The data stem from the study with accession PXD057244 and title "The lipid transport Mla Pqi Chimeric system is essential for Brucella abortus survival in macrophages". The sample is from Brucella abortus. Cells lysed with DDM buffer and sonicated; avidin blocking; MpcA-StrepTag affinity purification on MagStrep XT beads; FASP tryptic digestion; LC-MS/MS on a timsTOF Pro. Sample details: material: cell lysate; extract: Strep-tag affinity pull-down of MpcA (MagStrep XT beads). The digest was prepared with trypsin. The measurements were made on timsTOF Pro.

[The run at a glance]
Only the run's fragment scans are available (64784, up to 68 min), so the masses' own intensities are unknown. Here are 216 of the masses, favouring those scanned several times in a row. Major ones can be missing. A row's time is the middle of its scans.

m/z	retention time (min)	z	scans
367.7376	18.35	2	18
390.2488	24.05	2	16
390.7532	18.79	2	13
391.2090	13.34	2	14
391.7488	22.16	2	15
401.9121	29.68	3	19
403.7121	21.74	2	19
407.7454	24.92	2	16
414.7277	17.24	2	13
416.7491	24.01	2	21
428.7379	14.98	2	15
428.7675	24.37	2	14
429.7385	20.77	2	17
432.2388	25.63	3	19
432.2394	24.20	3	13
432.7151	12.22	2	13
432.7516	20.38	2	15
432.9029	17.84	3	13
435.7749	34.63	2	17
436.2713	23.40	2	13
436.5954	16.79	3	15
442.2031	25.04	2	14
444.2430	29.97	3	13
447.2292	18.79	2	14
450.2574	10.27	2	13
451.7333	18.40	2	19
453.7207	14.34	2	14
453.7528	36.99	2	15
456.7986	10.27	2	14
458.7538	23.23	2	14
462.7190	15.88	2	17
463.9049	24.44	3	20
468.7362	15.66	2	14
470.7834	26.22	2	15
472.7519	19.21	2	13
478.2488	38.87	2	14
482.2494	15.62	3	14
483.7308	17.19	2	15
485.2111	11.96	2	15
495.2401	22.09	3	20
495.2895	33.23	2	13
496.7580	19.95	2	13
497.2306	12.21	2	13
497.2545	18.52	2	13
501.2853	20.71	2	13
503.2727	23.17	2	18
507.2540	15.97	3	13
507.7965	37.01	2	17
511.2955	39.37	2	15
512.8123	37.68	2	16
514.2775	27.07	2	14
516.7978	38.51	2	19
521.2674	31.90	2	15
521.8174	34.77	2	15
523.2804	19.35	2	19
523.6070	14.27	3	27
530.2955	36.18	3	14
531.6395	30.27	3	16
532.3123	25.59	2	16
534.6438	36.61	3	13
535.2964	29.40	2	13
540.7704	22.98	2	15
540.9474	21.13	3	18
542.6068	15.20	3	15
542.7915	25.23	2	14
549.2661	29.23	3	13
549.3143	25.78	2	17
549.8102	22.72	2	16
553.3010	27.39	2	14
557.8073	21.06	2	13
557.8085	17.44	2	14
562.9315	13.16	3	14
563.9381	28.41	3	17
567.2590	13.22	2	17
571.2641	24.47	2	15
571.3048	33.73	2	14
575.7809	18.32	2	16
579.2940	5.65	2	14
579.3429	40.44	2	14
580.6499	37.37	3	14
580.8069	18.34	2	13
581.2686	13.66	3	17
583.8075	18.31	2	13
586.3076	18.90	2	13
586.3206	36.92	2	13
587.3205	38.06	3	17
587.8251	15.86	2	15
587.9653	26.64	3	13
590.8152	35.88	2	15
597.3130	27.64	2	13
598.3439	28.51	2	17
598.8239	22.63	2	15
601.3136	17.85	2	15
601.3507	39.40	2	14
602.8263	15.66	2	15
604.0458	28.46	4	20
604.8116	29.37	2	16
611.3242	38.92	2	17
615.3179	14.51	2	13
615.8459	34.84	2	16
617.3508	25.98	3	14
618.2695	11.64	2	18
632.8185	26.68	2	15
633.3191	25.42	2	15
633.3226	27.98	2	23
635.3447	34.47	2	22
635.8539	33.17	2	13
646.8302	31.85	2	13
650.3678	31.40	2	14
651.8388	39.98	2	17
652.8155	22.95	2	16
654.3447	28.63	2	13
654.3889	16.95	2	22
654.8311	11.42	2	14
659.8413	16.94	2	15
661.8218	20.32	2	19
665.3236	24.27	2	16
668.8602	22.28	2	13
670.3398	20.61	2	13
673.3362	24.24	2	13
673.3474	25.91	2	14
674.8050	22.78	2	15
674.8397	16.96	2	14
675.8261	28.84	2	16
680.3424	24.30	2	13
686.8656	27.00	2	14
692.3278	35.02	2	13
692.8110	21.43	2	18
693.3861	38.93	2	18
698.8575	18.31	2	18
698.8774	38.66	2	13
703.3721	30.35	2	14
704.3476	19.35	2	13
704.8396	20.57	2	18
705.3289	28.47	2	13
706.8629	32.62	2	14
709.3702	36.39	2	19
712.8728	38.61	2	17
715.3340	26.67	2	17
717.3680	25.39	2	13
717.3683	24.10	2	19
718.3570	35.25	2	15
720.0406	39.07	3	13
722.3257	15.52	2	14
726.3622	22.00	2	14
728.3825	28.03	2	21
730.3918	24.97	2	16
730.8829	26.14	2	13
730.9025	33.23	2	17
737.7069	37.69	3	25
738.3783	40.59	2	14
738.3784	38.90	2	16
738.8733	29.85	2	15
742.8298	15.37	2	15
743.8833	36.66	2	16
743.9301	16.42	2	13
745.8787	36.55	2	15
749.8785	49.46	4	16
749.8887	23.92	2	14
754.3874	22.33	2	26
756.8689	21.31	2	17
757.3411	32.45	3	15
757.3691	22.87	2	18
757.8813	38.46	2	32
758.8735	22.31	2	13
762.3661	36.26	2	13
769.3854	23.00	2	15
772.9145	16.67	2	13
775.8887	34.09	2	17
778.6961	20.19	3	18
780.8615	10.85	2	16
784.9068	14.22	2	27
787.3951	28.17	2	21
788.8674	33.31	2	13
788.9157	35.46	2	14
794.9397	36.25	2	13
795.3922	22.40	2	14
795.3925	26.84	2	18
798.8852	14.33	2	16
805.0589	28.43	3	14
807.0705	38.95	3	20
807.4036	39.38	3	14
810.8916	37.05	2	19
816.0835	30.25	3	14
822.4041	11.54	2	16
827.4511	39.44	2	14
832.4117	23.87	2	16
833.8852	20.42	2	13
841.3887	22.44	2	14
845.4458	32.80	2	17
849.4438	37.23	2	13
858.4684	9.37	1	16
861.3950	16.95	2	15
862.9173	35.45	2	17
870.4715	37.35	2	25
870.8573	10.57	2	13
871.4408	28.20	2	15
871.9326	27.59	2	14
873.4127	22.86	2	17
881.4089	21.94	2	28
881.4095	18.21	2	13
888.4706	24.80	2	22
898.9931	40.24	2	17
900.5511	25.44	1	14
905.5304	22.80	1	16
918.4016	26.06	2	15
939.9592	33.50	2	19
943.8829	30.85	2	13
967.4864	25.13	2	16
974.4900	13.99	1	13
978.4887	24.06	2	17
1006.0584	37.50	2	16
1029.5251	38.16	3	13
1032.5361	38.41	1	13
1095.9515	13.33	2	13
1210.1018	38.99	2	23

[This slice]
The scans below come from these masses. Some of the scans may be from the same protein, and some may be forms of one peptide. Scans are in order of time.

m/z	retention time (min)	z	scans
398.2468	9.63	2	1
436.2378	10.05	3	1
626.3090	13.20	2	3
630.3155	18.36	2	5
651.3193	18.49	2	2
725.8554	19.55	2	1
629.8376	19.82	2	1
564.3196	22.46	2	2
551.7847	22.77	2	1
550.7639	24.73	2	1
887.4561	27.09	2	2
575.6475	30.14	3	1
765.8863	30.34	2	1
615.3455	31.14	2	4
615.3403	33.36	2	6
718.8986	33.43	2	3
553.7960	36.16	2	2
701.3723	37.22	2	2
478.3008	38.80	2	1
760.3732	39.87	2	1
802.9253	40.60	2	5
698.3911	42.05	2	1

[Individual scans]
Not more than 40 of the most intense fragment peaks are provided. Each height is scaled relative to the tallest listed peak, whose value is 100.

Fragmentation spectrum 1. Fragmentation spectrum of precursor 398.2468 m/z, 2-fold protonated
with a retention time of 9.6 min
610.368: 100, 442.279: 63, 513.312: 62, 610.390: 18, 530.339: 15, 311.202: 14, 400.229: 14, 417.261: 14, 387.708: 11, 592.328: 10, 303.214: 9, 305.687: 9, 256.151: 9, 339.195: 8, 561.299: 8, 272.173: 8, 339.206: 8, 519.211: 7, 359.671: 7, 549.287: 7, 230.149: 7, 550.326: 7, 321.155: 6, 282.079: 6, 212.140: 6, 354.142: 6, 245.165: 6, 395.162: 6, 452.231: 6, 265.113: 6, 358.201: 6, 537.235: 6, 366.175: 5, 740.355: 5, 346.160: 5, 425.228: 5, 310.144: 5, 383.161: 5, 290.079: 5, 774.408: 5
Explained peaks: 272.17 y2 +PR | 442.28 y4 +GI | 513.31 y5 +A | 610.37 y6 +P | 305.69 y6++ | 339.21 internal PAGI
Ranking:
#1 GKPAGIPR (secure)
Protein: Ribonuclease R (rnr, Q578A4)

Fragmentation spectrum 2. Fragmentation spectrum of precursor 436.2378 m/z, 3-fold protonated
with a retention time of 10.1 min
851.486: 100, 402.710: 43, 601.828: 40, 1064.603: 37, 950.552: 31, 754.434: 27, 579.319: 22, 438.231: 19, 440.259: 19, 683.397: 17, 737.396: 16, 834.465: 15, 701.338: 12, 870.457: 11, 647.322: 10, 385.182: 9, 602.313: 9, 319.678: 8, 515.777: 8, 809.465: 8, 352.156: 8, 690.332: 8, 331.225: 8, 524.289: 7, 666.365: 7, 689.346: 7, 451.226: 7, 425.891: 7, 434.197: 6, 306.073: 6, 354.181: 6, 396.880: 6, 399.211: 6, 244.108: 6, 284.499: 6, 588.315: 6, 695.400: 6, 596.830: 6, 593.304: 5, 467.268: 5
Explained peaks: 440.26 y4 | 683.40 y6 +SR | 754.43 y7 +A | 851.49 y8 +P | 950.55 y9 +V | 1064.60 y10 +N | 596.83 y11++ +Q | 666.37 y6-NH3 | 737.40 y7-NH3 | 834.47 y8-NH3 | 467.27 y9-NH3++ | 524.29 y10-NH3++ | 588.32 y11-NH3++
Ranking:
#1 NQNVPASRPAPR (secure)
Protein: Transcriptional regulator, GntR family (BruAb1_1703, Q57BG2)

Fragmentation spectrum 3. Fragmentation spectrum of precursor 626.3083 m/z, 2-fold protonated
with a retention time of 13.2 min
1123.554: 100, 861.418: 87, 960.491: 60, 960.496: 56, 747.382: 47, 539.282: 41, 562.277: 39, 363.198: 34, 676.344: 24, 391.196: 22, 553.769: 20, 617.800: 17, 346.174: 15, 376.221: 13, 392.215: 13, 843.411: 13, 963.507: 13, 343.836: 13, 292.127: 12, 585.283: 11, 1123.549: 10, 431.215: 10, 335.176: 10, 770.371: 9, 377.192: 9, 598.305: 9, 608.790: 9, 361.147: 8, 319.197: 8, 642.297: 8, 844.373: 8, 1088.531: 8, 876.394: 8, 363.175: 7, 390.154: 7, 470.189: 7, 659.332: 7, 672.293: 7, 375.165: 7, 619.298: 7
Explained peaks: 319.20 y3 +ATK | 376.22 y4 +G | 539.28 y5 +Y | 676.34 y6 +H | 747.38 y7 +A | 861.42 y8 +N | 431.22 y8++ | 960.49 y9 +V | 1123.55 y10 +Y | 562.28 y10++ | 292.13 b3 +GAY | 391.20 b4 +V | 876.39 b8 | 843.41 y8-H2O | 553.77 y10-NH3++ | 617.80 precursor-NH3++
Ranking:
#1 GAYVNAHYGATK (secure)
Protein: Hypothetical 3-oxoacyl-(Acyl-carrier-protein) reductase (BruAb2_0030, Q57A52)

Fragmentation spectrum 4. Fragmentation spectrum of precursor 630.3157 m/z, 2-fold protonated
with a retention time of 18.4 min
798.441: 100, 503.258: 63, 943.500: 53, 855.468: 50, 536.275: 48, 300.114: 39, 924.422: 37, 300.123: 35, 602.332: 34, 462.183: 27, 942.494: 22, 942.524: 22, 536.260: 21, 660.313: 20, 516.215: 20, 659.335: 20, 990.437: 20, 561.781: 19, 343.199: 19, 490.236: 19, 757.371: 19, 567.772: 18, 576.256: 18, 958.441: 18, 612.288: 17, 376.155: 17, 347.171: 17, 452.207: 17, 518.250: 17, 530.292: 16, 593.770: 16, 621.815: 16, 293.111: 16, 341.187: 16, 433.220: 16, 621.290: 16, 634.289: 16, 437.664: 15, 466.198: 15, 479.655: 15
Explained peaks: 347.17 y3 +GDR | 503.26 y5 +GV | 602.33 y6 +V | 798.44 y8 +PV | 855.47 y9 +G | 942.49 y10 +S | 536.28 y11++ +E | 462.18 b5 | 757.37 b8 +PVV | 300.12 b3-H2O
Ranking:
#1 TSESGPVVGVGDR (secure)
Protein: Ribonuclease R (rnr, Q578A4)

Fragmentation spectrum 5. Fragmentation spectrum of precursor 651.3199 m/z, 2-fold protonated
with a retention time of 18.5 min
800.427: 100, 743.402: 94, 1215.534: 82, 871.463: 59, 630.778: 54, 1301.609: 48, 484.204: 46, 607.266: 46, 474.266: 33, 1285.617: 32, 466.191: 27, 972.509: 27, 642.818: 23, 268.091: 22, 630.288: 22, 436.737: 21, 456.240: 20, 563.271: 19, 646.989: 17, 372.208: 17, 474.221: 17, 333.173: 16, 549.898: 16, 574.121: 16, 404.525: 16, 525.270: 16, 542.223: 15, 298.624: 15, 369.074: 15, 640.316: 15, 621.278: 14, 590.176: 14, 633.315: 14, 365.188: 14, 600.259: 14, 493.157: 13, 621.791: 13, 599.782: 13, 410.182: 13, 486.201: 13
Explained peaks: 474.27 y4 | 743.40 y7 +PAT | 372.21 y7++ | 800.43 y8 +G | 871.46 y9 +A | 972.51 y10 +T | 484.20 b5-H2O
Ranking:
#1 EAETAGPATLEGR (probable)
Protein: Ribonuclease R (rnr, Q578A4)

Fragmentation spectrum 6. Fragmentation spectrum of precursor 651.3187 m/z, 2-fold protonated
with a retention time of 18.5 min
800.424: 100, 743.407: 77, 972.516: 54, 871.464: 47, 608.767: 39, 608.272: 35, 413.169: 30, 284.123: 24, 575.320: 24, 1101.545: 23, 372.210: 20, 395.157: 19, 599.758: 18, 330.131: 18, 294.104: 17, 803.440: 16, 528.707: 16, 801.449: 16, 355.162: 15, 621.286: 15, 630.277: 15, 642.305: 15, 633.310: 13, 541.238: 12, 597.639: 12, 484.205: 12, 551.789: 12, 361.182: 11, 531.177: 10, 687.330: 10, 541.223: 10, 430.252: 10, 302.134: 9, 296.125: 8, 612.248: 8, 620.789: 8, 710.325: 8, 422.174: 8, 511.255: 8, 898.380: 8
Same precursor as scan 5 and at about the same time. Shared peaks include scan 5's y7, y7++, y8, y9 and y10.
Explained peaks: 361.18 y3 +EGR | 575.32 y5 +TL | 743.41 y7 +PA | 372.21 y7++ | 800.42 y8 +G | 871.46 y9 +A | 972.52 y10 +T | 1101.55 y11 +E | 330.13 b3 +EAE | 413.17 b4-H2O | 484.21 b5-H2O | 541.22 b6-H2O | 302.13 a3 | 642.31 precursor-H2O++
Ranking:
#1 EAETAGPATLEGR (secure)
Protein: Ribonuclease R (rnr, Q578A4)

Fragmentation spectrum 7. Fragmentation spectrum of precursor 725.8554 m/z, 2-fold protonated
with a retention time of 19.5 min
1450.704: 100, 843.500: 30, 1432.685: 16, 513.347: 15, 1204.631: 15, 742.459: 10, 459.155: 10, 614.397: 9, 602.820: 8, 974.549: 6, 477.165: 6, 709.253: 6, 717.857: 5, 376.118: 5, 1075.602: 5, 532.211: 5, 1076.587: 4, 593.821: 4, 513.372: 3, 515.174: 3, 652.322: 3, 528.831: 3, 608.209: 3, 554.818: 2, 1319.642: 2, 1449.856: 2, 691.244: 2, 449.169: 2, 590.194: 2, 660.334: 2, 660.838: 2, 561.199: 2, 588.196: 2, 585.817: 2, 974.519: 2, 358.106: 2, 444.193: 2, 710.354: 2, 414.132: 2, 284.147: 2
Explained peaks: 513.35 y4 | 614.40 y5 +T | 742.46 y6 +Q | 843.50 y7 +T | 974.55 y8 +M | 1075.60 y9 +T | 1204.63 y10 +E | 602.82 y10++ | 1319.64 y11 +D | 660.33 y11++ | 376.12 b3 +MDE | 477.17 b4 +T | 608.21 b5 +M | 709.25 b6 +T | 593.82 y10-H2O++ | 358.11 b3-H2O | 459.16 b4-H2O | 590.19 b5-H2O | 691.24 b6-H2O | 449.17 a4 | 1450.70 precursor | 660.84 y11++ iso1
Ranking:
#1 MDETMTQTPLKR (secure)
Protein: Hypothetical 3-oxoacyl-(Acyl-carrier-protein) reductase (BruAb2_0030, Q57A52)

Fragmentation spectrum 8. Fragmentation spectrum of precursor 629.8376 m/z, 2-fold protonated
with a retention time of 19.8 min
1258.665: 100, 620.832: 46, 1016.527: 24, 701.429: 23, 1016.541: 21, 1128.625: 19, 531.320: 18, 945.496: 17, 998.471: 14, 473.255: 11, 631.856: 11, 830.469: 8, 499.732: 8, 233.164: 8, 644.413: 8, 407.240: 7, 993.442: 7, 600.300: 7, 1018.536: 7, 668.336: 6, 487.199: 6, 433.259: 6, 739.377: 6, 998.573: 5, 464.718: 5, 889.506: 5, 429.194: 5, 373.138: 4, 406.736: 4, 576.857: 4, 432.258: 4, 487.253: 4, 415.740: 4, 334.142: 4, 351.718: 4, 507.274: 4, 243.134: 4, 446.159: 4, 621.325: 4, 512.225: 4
Explained peaks: 432.26 y3 +EKR | 531.32 y4 +V | 644.41 y5 +L | 701.43 y6 +G | 830.47 y7 +E | 415.74 y7++ | 945.50 y8 +D | 473.26 y8++ | 1016.54 y9 +A | 243.13 b2 +EL | 429.19 b4 +AD | 406.74 y7-H2O++ | 620.83 precursor-H2O++ | 621.33 precursor-NH3++ | 1258.67 precursor | 373.14 internal ADEG
Ranking:
#1 ELADEGLVEKR (secure)
Protein: Ribonuclease R (rnr, Q578A4)

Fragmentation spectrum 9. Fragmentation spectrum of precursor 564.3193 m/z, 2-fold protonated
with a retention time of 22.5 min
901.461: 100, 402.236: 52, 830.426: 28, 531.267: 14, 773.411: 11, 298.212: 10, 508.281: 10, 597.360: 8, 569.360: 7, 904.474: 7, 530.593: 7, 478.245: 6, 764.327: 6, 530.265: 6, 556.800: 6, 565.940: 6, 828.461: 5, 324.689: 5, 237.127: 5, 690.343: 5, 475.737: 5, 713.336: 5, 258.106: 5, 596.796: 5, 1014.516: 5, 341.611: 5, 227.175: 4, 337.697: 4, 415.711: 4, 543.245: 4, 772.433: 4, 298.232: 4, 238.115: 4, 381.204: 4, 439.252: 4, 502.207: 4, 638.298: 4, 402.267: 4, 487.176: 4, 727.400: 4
Explained peaks: 402.24 y4 | 773.41 y7 +EIE | 830.43 y8 +G | 415.71 y8++ | 901.46 y9 +A | 227.18 b2 +II | 298.21 b3 +A | 597.36 b6 +GEI
Ranking:
#1 IIAGEIEPGTK (secure)
Protein: Transcriptional regulator, GntR family (BruAb1_1703, Q57BG2)

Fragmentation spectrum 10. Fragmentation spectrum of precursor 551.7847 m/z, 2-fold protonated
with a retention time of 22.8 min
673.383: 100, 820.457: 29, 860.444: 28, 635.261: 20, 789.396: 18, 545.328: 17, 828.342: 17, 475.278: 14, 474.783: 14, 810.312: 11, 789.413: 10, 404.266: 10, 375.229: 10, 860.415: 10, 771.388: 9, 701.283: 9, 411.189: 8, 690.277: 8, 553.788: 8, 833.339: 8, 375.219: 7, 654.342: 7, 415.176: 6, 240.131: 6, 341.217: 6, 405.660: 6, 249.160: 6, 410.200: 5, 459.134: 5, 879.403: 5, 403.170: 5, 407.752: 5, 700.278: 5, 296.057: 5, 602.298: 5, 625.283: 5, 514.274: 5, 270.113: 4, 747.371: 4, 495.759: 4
Relative to scan 8, this peptide measures about 156.11 Da lighter. Moved by the same mass: that scan's y4 to 375.22 (y3 here), y6 to 545.33 (y5 here), y8 to 789.40 (y7 here), y9 to 860.44 (y8 here).
Explained peaks: 375.22 y3 +VEK | 545.33 y5 +GL | 789.40 y7 +DE | 860.44 y8 +A | 771.39 y7-H2O | 411.19 b4-H2O
Ranking:
#1 ELADEGLVEK (probable)
Protein: Ribonuclease R (rnr, Q578A4)

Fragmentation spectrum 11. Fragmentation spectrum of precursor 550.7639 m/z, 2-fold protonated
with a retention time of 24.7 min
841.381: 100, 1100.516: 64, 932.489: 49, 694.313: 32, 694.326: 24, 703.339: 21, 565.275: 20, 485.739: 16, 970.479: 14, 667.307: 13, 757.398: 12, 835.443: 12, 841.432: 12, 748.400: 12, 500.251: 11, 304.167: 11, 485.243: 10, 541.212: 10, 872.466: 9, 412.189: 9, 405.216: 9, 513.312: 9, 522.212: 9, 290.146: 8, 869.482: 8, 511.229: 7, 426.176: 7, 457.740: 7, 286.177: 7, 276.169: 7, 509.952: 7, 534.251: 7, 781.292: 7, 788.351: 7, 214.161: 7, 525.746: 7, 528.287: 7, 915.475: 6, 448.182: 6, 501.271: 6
Explained peaks: 565.28 y4 | 694.31 y5 +E | 841.38 y6 +F | 485.24 y7++ +K | 412.19 y6-H2O++ | 1100.52 precursor | 405.22 internal KFE
Ranking:
#1 MKFEFENR (secure)
Protein: Hypothetical 3-oxoacyl-(Acyl-carrier-protein) reductase (BruAb2_0030, Q57A52)

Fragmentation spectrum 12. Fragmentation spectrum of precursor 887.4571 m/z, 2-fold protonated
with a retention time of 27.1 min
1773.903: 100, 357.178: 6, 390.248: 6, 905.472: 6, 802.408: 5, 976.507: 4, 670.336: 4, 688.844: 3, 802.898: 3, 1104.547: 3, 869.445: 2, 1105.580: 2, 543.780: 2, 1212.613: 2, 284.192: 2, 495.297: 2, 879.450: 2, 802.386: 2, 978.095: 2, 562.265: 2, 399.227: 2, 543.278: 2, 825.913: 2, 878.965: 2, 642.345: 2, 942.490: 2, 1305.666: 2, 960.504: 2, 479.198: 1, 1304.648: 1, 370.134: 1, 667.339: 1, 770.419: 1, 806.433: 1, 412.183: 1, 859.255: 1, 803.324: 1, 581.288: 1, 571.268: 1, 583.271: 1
Explained peaks: 390.25 y3 +KSR | 905.47 y8 | 976.51 y9 +A | 1104.55 y10 +Q | 1304.65 y12 +AE | 802.41 y15++ +LDA | 284.19 b3 +AVL | 399.23 b4 +D | 670.34 b7 +AAE | 869.45 b9 +QA | 1212.61 b12 +TLE | 543.78 y10-H2O++ | 642.35 a7 | 1773.90 precursor
Ranking:
#1 AVLDAAEQATLEGDKSR (secure)
Protein: Transcriptional regulator, GntR family (BruAb1_1703, Q57BG2)

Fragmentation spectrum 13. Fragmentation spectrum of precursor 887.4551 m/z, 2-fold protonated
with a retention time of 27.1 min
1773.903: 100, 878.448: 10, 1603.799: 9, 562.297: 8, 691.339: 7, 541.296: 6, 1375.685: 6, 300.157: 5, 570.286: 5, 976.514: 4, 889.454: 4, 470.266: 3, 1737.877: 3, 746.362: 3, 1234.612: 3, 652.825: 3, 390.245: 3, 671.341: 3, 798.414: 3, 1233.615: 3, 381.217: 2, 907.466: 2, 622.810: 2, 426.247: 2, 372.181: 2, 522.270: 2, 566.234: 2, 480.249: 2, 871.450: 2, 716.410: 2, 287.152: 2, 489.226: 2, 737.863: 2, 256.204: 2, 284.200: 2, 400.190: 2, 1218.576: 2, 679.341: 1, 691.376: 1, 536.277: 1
The same precursor as scan 12 and at about the same time. The peaks in common include scan 12's b3, y3 and y9.
Explained peaks: 390.25 y3 +KSR | 562.30 y5 +GD | 691.34 y6 +E | 976.51 y9 +ATL | 1233.62 y11 +EQ | 652.83 y12++ +A | 1375.69 y13 +A | 1603.80 y15 +LD | 284.20 b3 +AVL | 470.27 b5 +DA | 541.30 b6 +A | 798.41 b8 +EQ | 480.25 y9-NH3++ | 679.34 y13-H2O++ | 381.22 b4-H2O | 256.20 a3 | 878.45 precursor-H2O++ | 1773.90 precursor | 300.16 internal LDA | 1234.61 y11 iso1
Ranking:
#1 AVLDAAEQATLEGDKSR (secure)
Protein: Transcriptional regulator, GntR family (BruAb1_1703, Q57BG2)

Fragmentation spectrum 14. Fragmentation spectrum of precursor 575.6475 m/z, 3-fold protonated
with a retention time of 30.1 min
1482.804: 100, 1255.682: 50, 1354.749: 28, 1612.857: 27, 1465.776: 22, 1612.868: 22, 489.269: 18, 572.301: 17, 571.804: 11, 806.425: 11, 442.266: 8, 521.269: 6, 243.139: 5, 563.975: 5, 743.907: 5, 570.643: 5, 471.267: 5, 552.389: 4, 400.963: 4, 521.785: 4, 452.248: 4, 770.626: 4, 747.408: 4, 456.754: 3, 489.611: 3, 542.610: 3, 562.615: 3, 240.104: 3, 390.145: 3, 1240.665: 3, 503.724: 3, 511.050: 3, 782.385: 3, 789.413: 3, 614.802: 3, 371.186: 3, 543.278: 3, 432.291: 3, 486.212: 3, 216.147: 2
Explained peaks: 456.75 y7++ | 521.27 y8++ +E | 571.80 y9++ +T | 1255.68 y10 +I | 1354.75 y11 +V | 1482.80 y12 +Q | 806.43 y13++ +E | 243.14 b2 +IE | 371.19 b3 +Q | 782.39 y6-NH3 | 1465.78 y12-NH3 | 452.25 b4-H2O | 442.27 internal QVIT
Ranking:
#1 IEQVITELERNPQR (secure)
Protein: ABC transporter, periplasmic substrate-binding protein (BruAb1_1026, Q57DA8)

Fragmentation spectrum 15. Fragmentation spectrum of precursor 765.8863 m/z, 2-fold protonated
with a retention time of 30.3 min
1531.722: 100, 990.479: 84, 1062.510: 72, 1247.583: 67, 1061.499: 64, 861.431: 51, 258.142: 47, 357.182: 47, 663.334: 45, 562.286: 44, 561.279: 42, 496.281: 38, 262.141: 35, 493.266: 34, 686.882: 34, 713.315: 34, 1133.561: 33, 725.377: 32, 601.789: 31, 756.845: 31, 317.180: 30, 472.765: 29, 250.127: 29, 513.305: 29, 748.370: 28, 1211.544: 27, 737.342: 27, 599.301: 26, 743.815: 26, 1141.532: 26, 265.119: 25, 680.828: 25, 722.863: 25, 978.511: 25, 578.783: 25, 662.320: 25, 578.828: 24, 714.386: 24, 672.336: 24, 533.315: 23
Explained peaks: 262.14 y2 +DK | 561.28 y5 +LEG | 861.43 y8 +QAT | 990.48 y9 +E | 1061.50 y10 +A | 1247.58 y12 +DA | 680.83 y13++ +L | 1062.51 y10 iso1
Ranking:
#1 AVLDAAEQATLEGDK (secure)
Protein: Transcriptional regulator, GntR family (BruAb1_1703, Q57BG2)

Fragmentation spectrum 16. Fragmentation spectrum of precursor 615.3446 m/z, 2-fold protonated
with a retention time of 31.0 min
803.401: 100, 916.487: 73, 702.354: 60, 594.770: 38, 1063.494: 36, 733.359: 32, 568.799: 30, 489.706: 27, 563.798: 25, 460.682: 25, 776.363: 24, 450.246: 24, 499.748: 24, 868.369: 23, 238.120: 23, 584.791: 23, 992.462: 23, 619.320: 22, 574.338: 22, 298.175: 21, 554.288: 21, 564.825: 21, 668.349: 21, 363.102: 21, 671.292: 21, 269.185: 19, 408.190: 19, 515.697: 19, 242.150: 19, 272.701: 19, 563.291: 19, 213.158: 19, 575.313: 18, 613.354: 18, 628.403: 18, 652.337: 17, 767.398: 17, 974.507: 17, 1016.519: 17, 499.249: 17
Explained peaks: 702.35 y8 | 803.40 y9 +T | 916.49 y10 +L | 564.83 y12++ +LV
Ranking:
#1 TLVLTGAN(+0.98)GGIGR (uncertain)
Protein: Hypothetical 3-oxoacyl-(Acyl-carrier-protein) reductase (BruAb2_0030, Q57A52), if the peptide is right

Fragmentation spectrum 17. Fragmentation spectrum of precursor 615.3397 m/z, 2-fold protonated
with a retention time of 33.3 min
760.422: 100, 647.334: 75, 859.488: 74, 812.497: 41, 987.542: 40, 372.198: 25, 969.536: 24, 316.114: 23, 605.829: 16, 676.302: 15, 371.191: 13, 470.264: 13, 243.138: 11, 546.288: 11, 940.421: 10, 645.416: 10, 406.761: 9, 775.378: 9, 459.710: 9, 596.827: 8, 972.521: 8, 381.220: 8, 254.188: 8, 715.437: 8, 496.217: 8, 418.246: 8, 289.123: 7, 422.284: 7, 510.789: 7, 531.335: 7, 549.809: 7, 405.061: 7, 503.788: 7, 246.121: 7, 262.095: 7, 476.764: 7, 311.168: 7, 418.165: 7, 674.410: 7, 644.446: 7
Against scan 14, this peptide measures about 495.26 Da lighter. Shared peaks include scan 14's b2 and b3. Moved by the same mass: that scan's y10 to 760.42 (y6 here), y11 to 859.49 (y7 here), y12 to 987.54 (y8 here).
Explained peaks: 546.29 y4 | 647.33 y5 +T | 760.42 y6 +I | 859.49 y7 +V | 987.54 y8 +Q | 243.14 b2 +IE | 371.19 b3 +Q | 470.26 b4 +V | 372.20 y6-NH3++ | 969.54 y8-H2O
Ranking:
#1 IEQVITELER (secure)
Protein: ABC transporter, periplasmic substrate-binding protein (BruAb1_1026, Q57DA8)

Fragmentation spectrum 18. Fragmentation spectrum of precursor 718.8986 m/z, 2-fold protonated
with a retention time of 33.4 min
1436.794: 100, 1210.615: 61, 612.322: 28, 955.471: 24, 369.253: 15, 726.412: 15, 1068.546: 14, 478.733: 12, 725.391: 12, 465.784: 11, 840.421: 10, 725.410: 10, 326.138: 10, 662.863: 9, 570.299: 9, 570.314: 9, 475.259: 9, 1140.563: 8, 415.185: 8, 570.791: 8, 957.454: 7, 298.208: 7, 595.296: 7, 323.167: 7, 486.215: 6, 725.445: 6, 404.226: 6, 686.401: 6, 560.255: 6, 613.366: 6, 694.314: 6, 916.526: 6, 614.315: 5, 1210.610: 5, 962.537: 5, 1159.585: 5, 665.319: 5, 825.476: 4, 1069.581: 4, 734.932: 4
Explained peaks: 404.23 y4 | 475.26 y5 +A | 612.32 y6 +H | 725.41 y7 +L | 840.42 y8 +D | 955.47 y9 +D | 1068.55 y10 +I | 570.30 y11++ +A | 1210.62 y12 +A | 298.21 b3 +LLA | 369.25 b4 +A | 825.48 b8 | 962.54 b9 +H | 595.30 y6-NH3 | 1436.79 precursor | 415.19 internal AIDD
Ranking:
#1 LLAAIDDLHAASAR (secure)
Protein: Transcriptional regulator, GntR family (BruAb1_1703, Q57BG2)

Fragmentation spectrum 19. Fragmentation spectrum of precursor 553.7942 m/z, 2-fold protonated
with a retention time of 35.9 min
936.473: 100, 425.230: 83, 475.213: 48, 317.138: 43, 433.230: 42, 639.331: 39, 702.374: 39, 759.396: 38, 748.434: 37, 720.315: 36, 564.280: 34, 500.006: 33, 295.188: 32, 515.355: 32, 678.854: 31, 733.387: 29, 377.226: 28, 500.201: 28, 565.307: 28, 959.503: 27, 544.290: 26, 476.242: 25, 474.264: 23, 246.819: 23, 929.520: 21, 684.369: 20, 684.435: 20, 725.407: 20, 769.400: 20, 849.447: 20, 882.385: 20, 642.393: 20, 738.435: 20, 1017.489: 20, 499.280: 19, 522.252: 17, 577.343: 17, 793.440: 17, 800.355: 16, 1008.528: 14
Explained peaks: 474.26 y4 | 702.37 y6 +DI | 849.45 y7 +F | 936.47 y8 +S | 684.37 y6-H2O
Ranking:
#1 VASFDIGEIR (probable)
Protein: Transcriptional regulator, GntR family (BruAb1_1703, Q57BG2)

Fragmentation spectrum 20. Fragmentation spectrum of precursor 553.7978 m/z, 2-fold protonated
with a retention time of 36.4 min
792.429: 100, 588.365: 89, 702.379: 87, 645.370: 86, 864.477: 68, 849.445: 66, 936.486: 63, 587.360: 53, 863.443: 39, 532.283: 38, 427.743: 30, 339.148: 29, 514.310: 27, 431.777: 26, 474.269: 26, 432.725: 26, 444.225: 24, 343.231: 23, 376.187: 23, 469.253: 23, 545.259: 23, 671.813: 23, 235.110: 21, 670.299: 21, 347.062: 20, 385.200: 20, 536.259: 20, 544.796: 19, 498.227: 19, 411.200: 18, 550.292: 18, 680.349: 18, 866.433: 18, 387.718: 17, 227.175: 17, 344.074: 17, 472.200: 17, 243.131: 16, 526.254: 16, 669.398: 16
Same precursor as scan 19. The peaks in common include that scan's y4, y6, y7 and y8.
Explained peaks: 474.27 y4 | 587.36 y5 +I | 702.38 y6 +D | 849.45 y7 +F | 936.49 y8 +S | 544.80 precursor-H2O++ | 376.19 internal FDI
Ranking:
#1 VASFDIGEIR (secure)
Protein: Transcriptional regulator, GntR family (BruAb1_1703, Q57BG2)

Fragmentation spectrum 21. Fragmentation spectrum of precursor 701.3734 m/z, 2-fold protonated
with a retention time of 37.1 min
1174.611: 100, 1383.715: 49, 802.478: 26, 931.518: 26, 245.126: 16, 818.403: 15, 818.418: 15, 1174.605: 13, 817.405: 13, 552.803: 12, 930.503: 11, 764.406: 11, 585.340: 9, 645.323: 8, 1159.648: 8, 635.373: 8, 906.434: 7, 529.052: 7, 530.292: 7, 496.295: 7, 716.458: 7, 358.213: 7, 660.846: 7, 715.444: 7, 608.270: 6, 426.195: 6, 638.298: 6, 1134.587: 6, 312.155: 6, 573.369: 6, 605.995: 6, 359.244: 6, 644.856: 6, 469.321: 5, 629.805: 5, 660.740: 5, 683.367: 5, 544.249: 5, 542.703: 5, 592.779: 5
Explained peaks: 359.24 y3 +LAR | 573.37 y5 +TI | 715.44 y7 +AA | 802.48 y8 +S | 931.52 y9 +E | 1159.65 y11 +DI
Ranking:
#1 QNDIESAATILAR (secure)
Protein: Transcriptional regulator, GntR family (BruAb1_1703, Q57BG2)

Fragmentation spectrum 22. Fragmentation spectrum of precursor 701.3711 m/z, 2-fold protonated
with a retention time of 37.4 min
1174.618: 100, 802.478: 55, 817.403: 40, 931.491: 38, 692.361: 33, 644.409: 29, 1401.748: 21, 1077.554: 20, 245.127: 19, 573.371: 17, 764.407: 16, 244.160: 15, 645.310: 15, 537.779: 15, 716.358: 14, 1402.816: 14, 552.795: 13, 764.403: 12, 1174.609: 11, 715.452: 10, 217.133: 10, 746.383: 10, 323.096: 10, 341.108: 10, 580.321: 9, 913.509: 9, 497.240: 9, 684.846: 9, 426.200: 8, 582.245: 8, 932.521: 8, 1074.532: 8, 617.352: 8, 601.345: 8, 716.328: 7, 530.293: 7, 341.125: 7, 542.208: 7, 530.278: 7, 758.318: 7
The same precursor as scan 21 and at about the same time. Recurring here: that scan's y5, y7 and y8.
Explained peaks: 573.37 y5 | 644.41 y6 +A | 715.45 y7 +A | 802.48 y8 +S | 580.32 y11++ +DIE | 913.51 y9-H2O | 341.11 b3-NH3 | 582.25 b5-H2O | 692.36 precursor-H2O++
Ranking:
#1 QNDIESAATILAR (probable)
Protein: Transcriptional regulator, GntR family (BruAb1_1703, Q57BG2)

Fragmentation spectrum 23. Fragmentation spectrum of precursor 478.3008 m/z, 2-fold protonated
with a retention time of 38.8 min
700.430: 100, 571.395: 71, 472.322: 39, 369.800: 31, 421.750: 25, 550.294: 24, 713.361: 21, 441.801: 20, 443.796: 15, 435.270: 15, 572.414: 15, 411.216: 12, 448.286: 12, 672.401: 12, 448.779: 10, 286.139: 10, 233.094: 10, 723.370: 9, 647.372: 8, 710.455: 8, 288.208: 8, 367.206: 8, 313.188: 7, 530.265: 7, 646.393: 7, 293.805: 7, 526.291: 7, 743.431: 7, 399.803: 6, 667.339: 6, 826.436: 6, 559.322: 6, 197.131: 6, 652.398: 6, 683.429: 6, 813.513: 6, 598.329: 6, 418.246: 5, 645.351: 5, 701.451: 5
Explained peaks: 288.21 y2 +LR | 472.32 y4 +LA | 571.40 y5 +V | 700.43 y6 +E | 813.51 y7 +L
Ranking:
#1 AALEVLALR (secure)
Protein: Transcriptional regulator, GntR family (BruAb1_1703, Q57BG2)

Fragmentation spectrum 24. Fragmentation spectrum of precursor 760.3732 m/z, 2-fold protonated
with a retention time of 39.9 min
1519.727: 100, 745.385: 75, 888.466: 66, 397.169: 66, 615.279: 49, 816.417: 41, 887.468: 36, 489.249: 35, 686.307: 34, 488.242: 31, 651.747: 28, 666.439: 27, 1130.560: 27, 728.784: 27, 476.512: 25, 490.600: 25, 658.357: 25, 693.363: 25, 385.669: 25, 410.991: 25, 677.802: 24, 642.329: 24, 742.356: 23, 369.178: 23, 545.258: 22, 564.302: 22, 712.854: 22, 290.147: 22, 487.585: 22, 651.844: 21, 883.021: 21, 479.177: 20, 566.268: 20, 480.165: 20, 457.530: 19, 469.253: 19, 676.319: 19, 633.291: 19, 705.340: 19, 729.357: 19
Explained peaks: 488.24 y4 | 545.26 y5 +G | 658.36 y6 +L | 745.39 y7 +S | 816.42 y8 +A | 887.47 y9 +A | 633.29 b6 | 397.17 b4-H2O | 615.28 b6-H2O | 686.31 b7-H2O
Ranking:
#1 EGLDAFAASLGSPER (probable)
Protein: Hypothetical 3-oxoacyl-(Acyl-carrier-protein) reductase (BruAb2_0030, Q57A52)

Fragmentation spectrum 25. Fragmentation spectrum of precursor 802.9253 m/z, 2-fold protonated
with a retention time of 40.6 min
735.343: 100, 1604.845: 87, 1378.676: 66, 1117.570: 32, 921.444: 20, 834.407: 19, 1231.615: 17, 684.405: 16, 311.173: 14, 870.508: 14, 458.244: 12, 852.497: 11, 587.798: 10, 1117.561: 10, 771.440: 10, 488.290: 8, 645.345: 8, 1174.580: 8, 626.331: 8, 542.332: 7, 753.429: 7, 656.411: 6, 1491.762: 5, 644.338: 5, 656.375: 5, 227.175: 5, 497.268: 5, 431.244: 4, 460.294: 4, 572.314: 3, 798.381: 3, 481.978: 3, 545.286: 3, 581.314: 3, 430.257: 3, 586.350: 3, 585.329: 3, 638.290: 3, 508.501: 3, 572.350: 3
Explained peaks: 638.29 y5 | 735.34 y6 +P | 834.41 y7 +V | 921.44 y8 +S | 1117.56 y10 +PV | 1174.58 y11 +G | 587.80 y11++ | 1231.62 y12 +G | 1378.68 y13 +F | 1491.76 y14 +I | 227.18 b2 +LI | 488.29 b5 +FGG | 684.41 b7 +PV | 771.44 b8 +S | 870.51 b9 +V | 753.43 b8-H2O | 852.50 b9-H2O | 460.29 a5 | 656.41 a7 | 1604.85 precursor | 311.17 internal GGPV
Ranking:
#1 LIFGGPVSVPQYDGR (secure)
Protein: ABC transporter, periplasmic substrate-binding protein (BruAb1_1026, Q57DA8)

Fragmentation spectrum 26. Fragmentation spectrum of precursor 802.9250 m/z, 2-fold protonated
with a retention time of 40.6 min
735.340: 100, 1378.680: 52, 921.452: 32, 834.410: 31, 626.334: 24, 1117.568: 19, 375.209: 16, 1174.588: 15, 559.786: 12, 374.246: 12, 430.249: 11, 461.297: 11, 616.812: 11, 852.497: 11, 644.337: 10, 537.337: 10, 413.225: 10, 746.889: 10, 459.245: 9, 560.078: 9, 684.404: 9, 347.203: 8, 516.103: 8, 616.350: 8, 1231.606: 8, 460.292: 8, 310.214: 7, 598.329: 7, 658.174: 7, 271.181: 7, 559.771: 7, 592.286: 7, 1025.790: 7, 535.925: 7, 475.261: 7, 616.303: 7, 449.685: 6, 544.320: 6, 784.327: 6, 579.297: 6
Same precursor as scan 25 and at about the same time. The peaks in common include scan 25's b7, y6, y7, y8, y10, y11, y12 and y13.
Explained peaks: 735.34 y6 | 834.41 y7 +V | 921.45 y8 +S | 1117.57 y10 +PV | 1174.59 y11 +G | 1231.61 y12 +G | 616.30 y12++ | 1378.68 y13 +F | 374.25 b3 +LIF | 684.40 b7 | 852.50 b9-H2O
Ranking:
#1 LIFGGPVSVPQYDGR (secure)
Protein: ABC transporter, periplasmic substrate-binding protein (BruAb1_1026, Q57DA8)

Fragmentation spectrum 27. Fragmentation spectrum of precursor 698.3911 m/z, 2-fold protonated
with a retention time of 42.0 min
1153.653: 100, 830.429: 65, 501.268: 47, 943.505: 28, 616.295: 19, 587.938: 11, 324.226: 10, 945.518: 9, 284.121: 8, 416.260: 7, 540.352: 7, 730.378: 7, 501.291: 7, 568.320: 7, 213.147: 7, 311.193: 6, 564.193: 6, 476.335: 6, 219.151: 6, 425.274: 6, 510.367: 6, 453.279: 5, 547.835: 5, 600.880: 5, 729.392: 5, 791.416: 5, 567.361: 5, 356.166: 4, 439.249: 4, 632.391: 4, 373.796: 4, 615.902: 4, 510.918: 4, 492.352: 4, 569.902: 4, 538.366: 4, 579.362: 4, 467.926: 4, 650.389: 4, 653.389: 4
Explained peaks: 501.27 y5 | 616.30 y6 +D | 729.39 y7 +I | 830.43 y8 +T | 943.51 y9 +I | 1153.65 y11 +PL | 453.28 b4 | 568.32 y11-H2O++ | 538.37 internal PLITI | 653.39 internal PLITID
Ranking:
#1 EIPLITIDPADAK (secure)
Protein: Ribonuclease R (rnr, Q578A4)

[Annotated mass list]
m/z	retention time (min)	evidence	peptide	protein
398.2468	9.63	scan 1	GKPAGIPR	rnr
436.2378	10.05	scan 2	NQNVPASRPAPR	Transcriptional regulator, GntR family (Q57BG2)
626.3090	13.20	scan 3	GAYVNAHYGATK	Hypothetical 3-oxoacyl-(Acyl-carrier-protein) reductase (Q57A52)
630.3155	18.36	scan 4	TSESGPVVGVGDR	rnr
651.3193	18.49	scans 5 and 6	EAETAGPATLEGR	rnr
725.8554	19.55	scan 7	MDETMTQTPLKR	Hypothetical 3-oxoacyl-(Acyl-carrier-protein) reductase (Q57A52)
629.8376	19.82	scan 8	ELADEGLVEKR	rnr
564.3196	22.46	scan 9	IIAGEIEPGTK	Transcriptional regulator, GntR family (Q57BG2)
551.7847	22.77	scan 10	ELADEGLVEK	rnr
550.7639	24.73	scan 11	MKFEFENR	Hypothetical 3-oxoacyl-(Acyl-carrier-protein) reductase (Q57A52)
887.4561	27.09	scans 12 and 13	AVLDAAEQATLEGDKSR	Transcriptional regulator, GntR family (Q57BG2)
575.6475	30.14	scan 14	IEQVITELERNPQR	ABC transporter, periplasmic substrate-binding protein (Q57DA8)
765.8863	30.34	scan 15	AVLDAAEQATLEGDK	Transcriptional regulator, GntR family (Q57BG2)
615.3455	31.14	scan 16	TLVLTGAN(+0.98)GGIGR (uncertain)	Hypothetical 3-oxoacyl-(Acyl-carrier-protein) reductase (Q57A52), if the peptide is right
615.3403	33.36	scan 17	IEQVITELER	ABC transporter, periplasmic substrate-binding protein (Q57DA8)
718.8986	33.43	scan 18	LLAAIDDLHAASAR	Transcriptional regulator, GntR family (Q57BG2)
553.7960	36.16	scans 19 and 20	VASFDIGEIR	Transcriptional regulator, GntR family (Q57BG2)
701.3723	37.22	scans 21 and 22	QNDIESAATILAR	Transcriptional regulator, GntR family (Q57BG2)
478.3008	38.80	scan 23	AALEVLALR	Transcriptional regulator, GntR family (Q57BG2)
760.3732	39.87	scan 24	EGLDAFAASLGSPER	Hypothetical 3-oxoacyl-(Acyl-carrier-protein) reductase (Q57A52)
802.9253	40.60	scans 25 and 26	LIFGGPVSVPQYDGR	ABC transporter, periplasmic substrate-binding protein (Q57DA8)
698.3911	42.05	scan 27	EIPLITIDPADAK	rnr

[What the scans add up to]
- Scans 1, 4, 5, 6, 8, 10 and 27: 6 peptides of Ribonuclease R (rnr, Q578A4). These scans cover residues 74-84, 139-151, 273-285, 290-302 and 770-777 of its 783 residues.
- Scans 2, 9, 12, 13, 15, 18, 19, 20, 21, 22 and 23: 8 peptides of Transcriptional regulator, GntR family (BruAb1_1703, Q57BG2). These scans cover residues 2-13, 29-39, 79-88, 95-103, 112-128, 153-166 and 193-205 of its 230 residues.
- Scans 3, 7, 11 and 24: 4 peptides of Hypothetical 3-oxoacyl-(Acyl-carrier-protein) reductase (BruAb2_0030, Q57A52). These scans cover residues 1-8, 42-56, 146-157 and 198-209 of its 245 residues. Scan 16 may belong here too.
- Scans 14, 17, 25 and 26: 3 peptides of ABC transporter, periplasmic substrate-binding protein (BruAb1_1026, Q57DA8). These scans cover residues 300-328 of its 331 residues.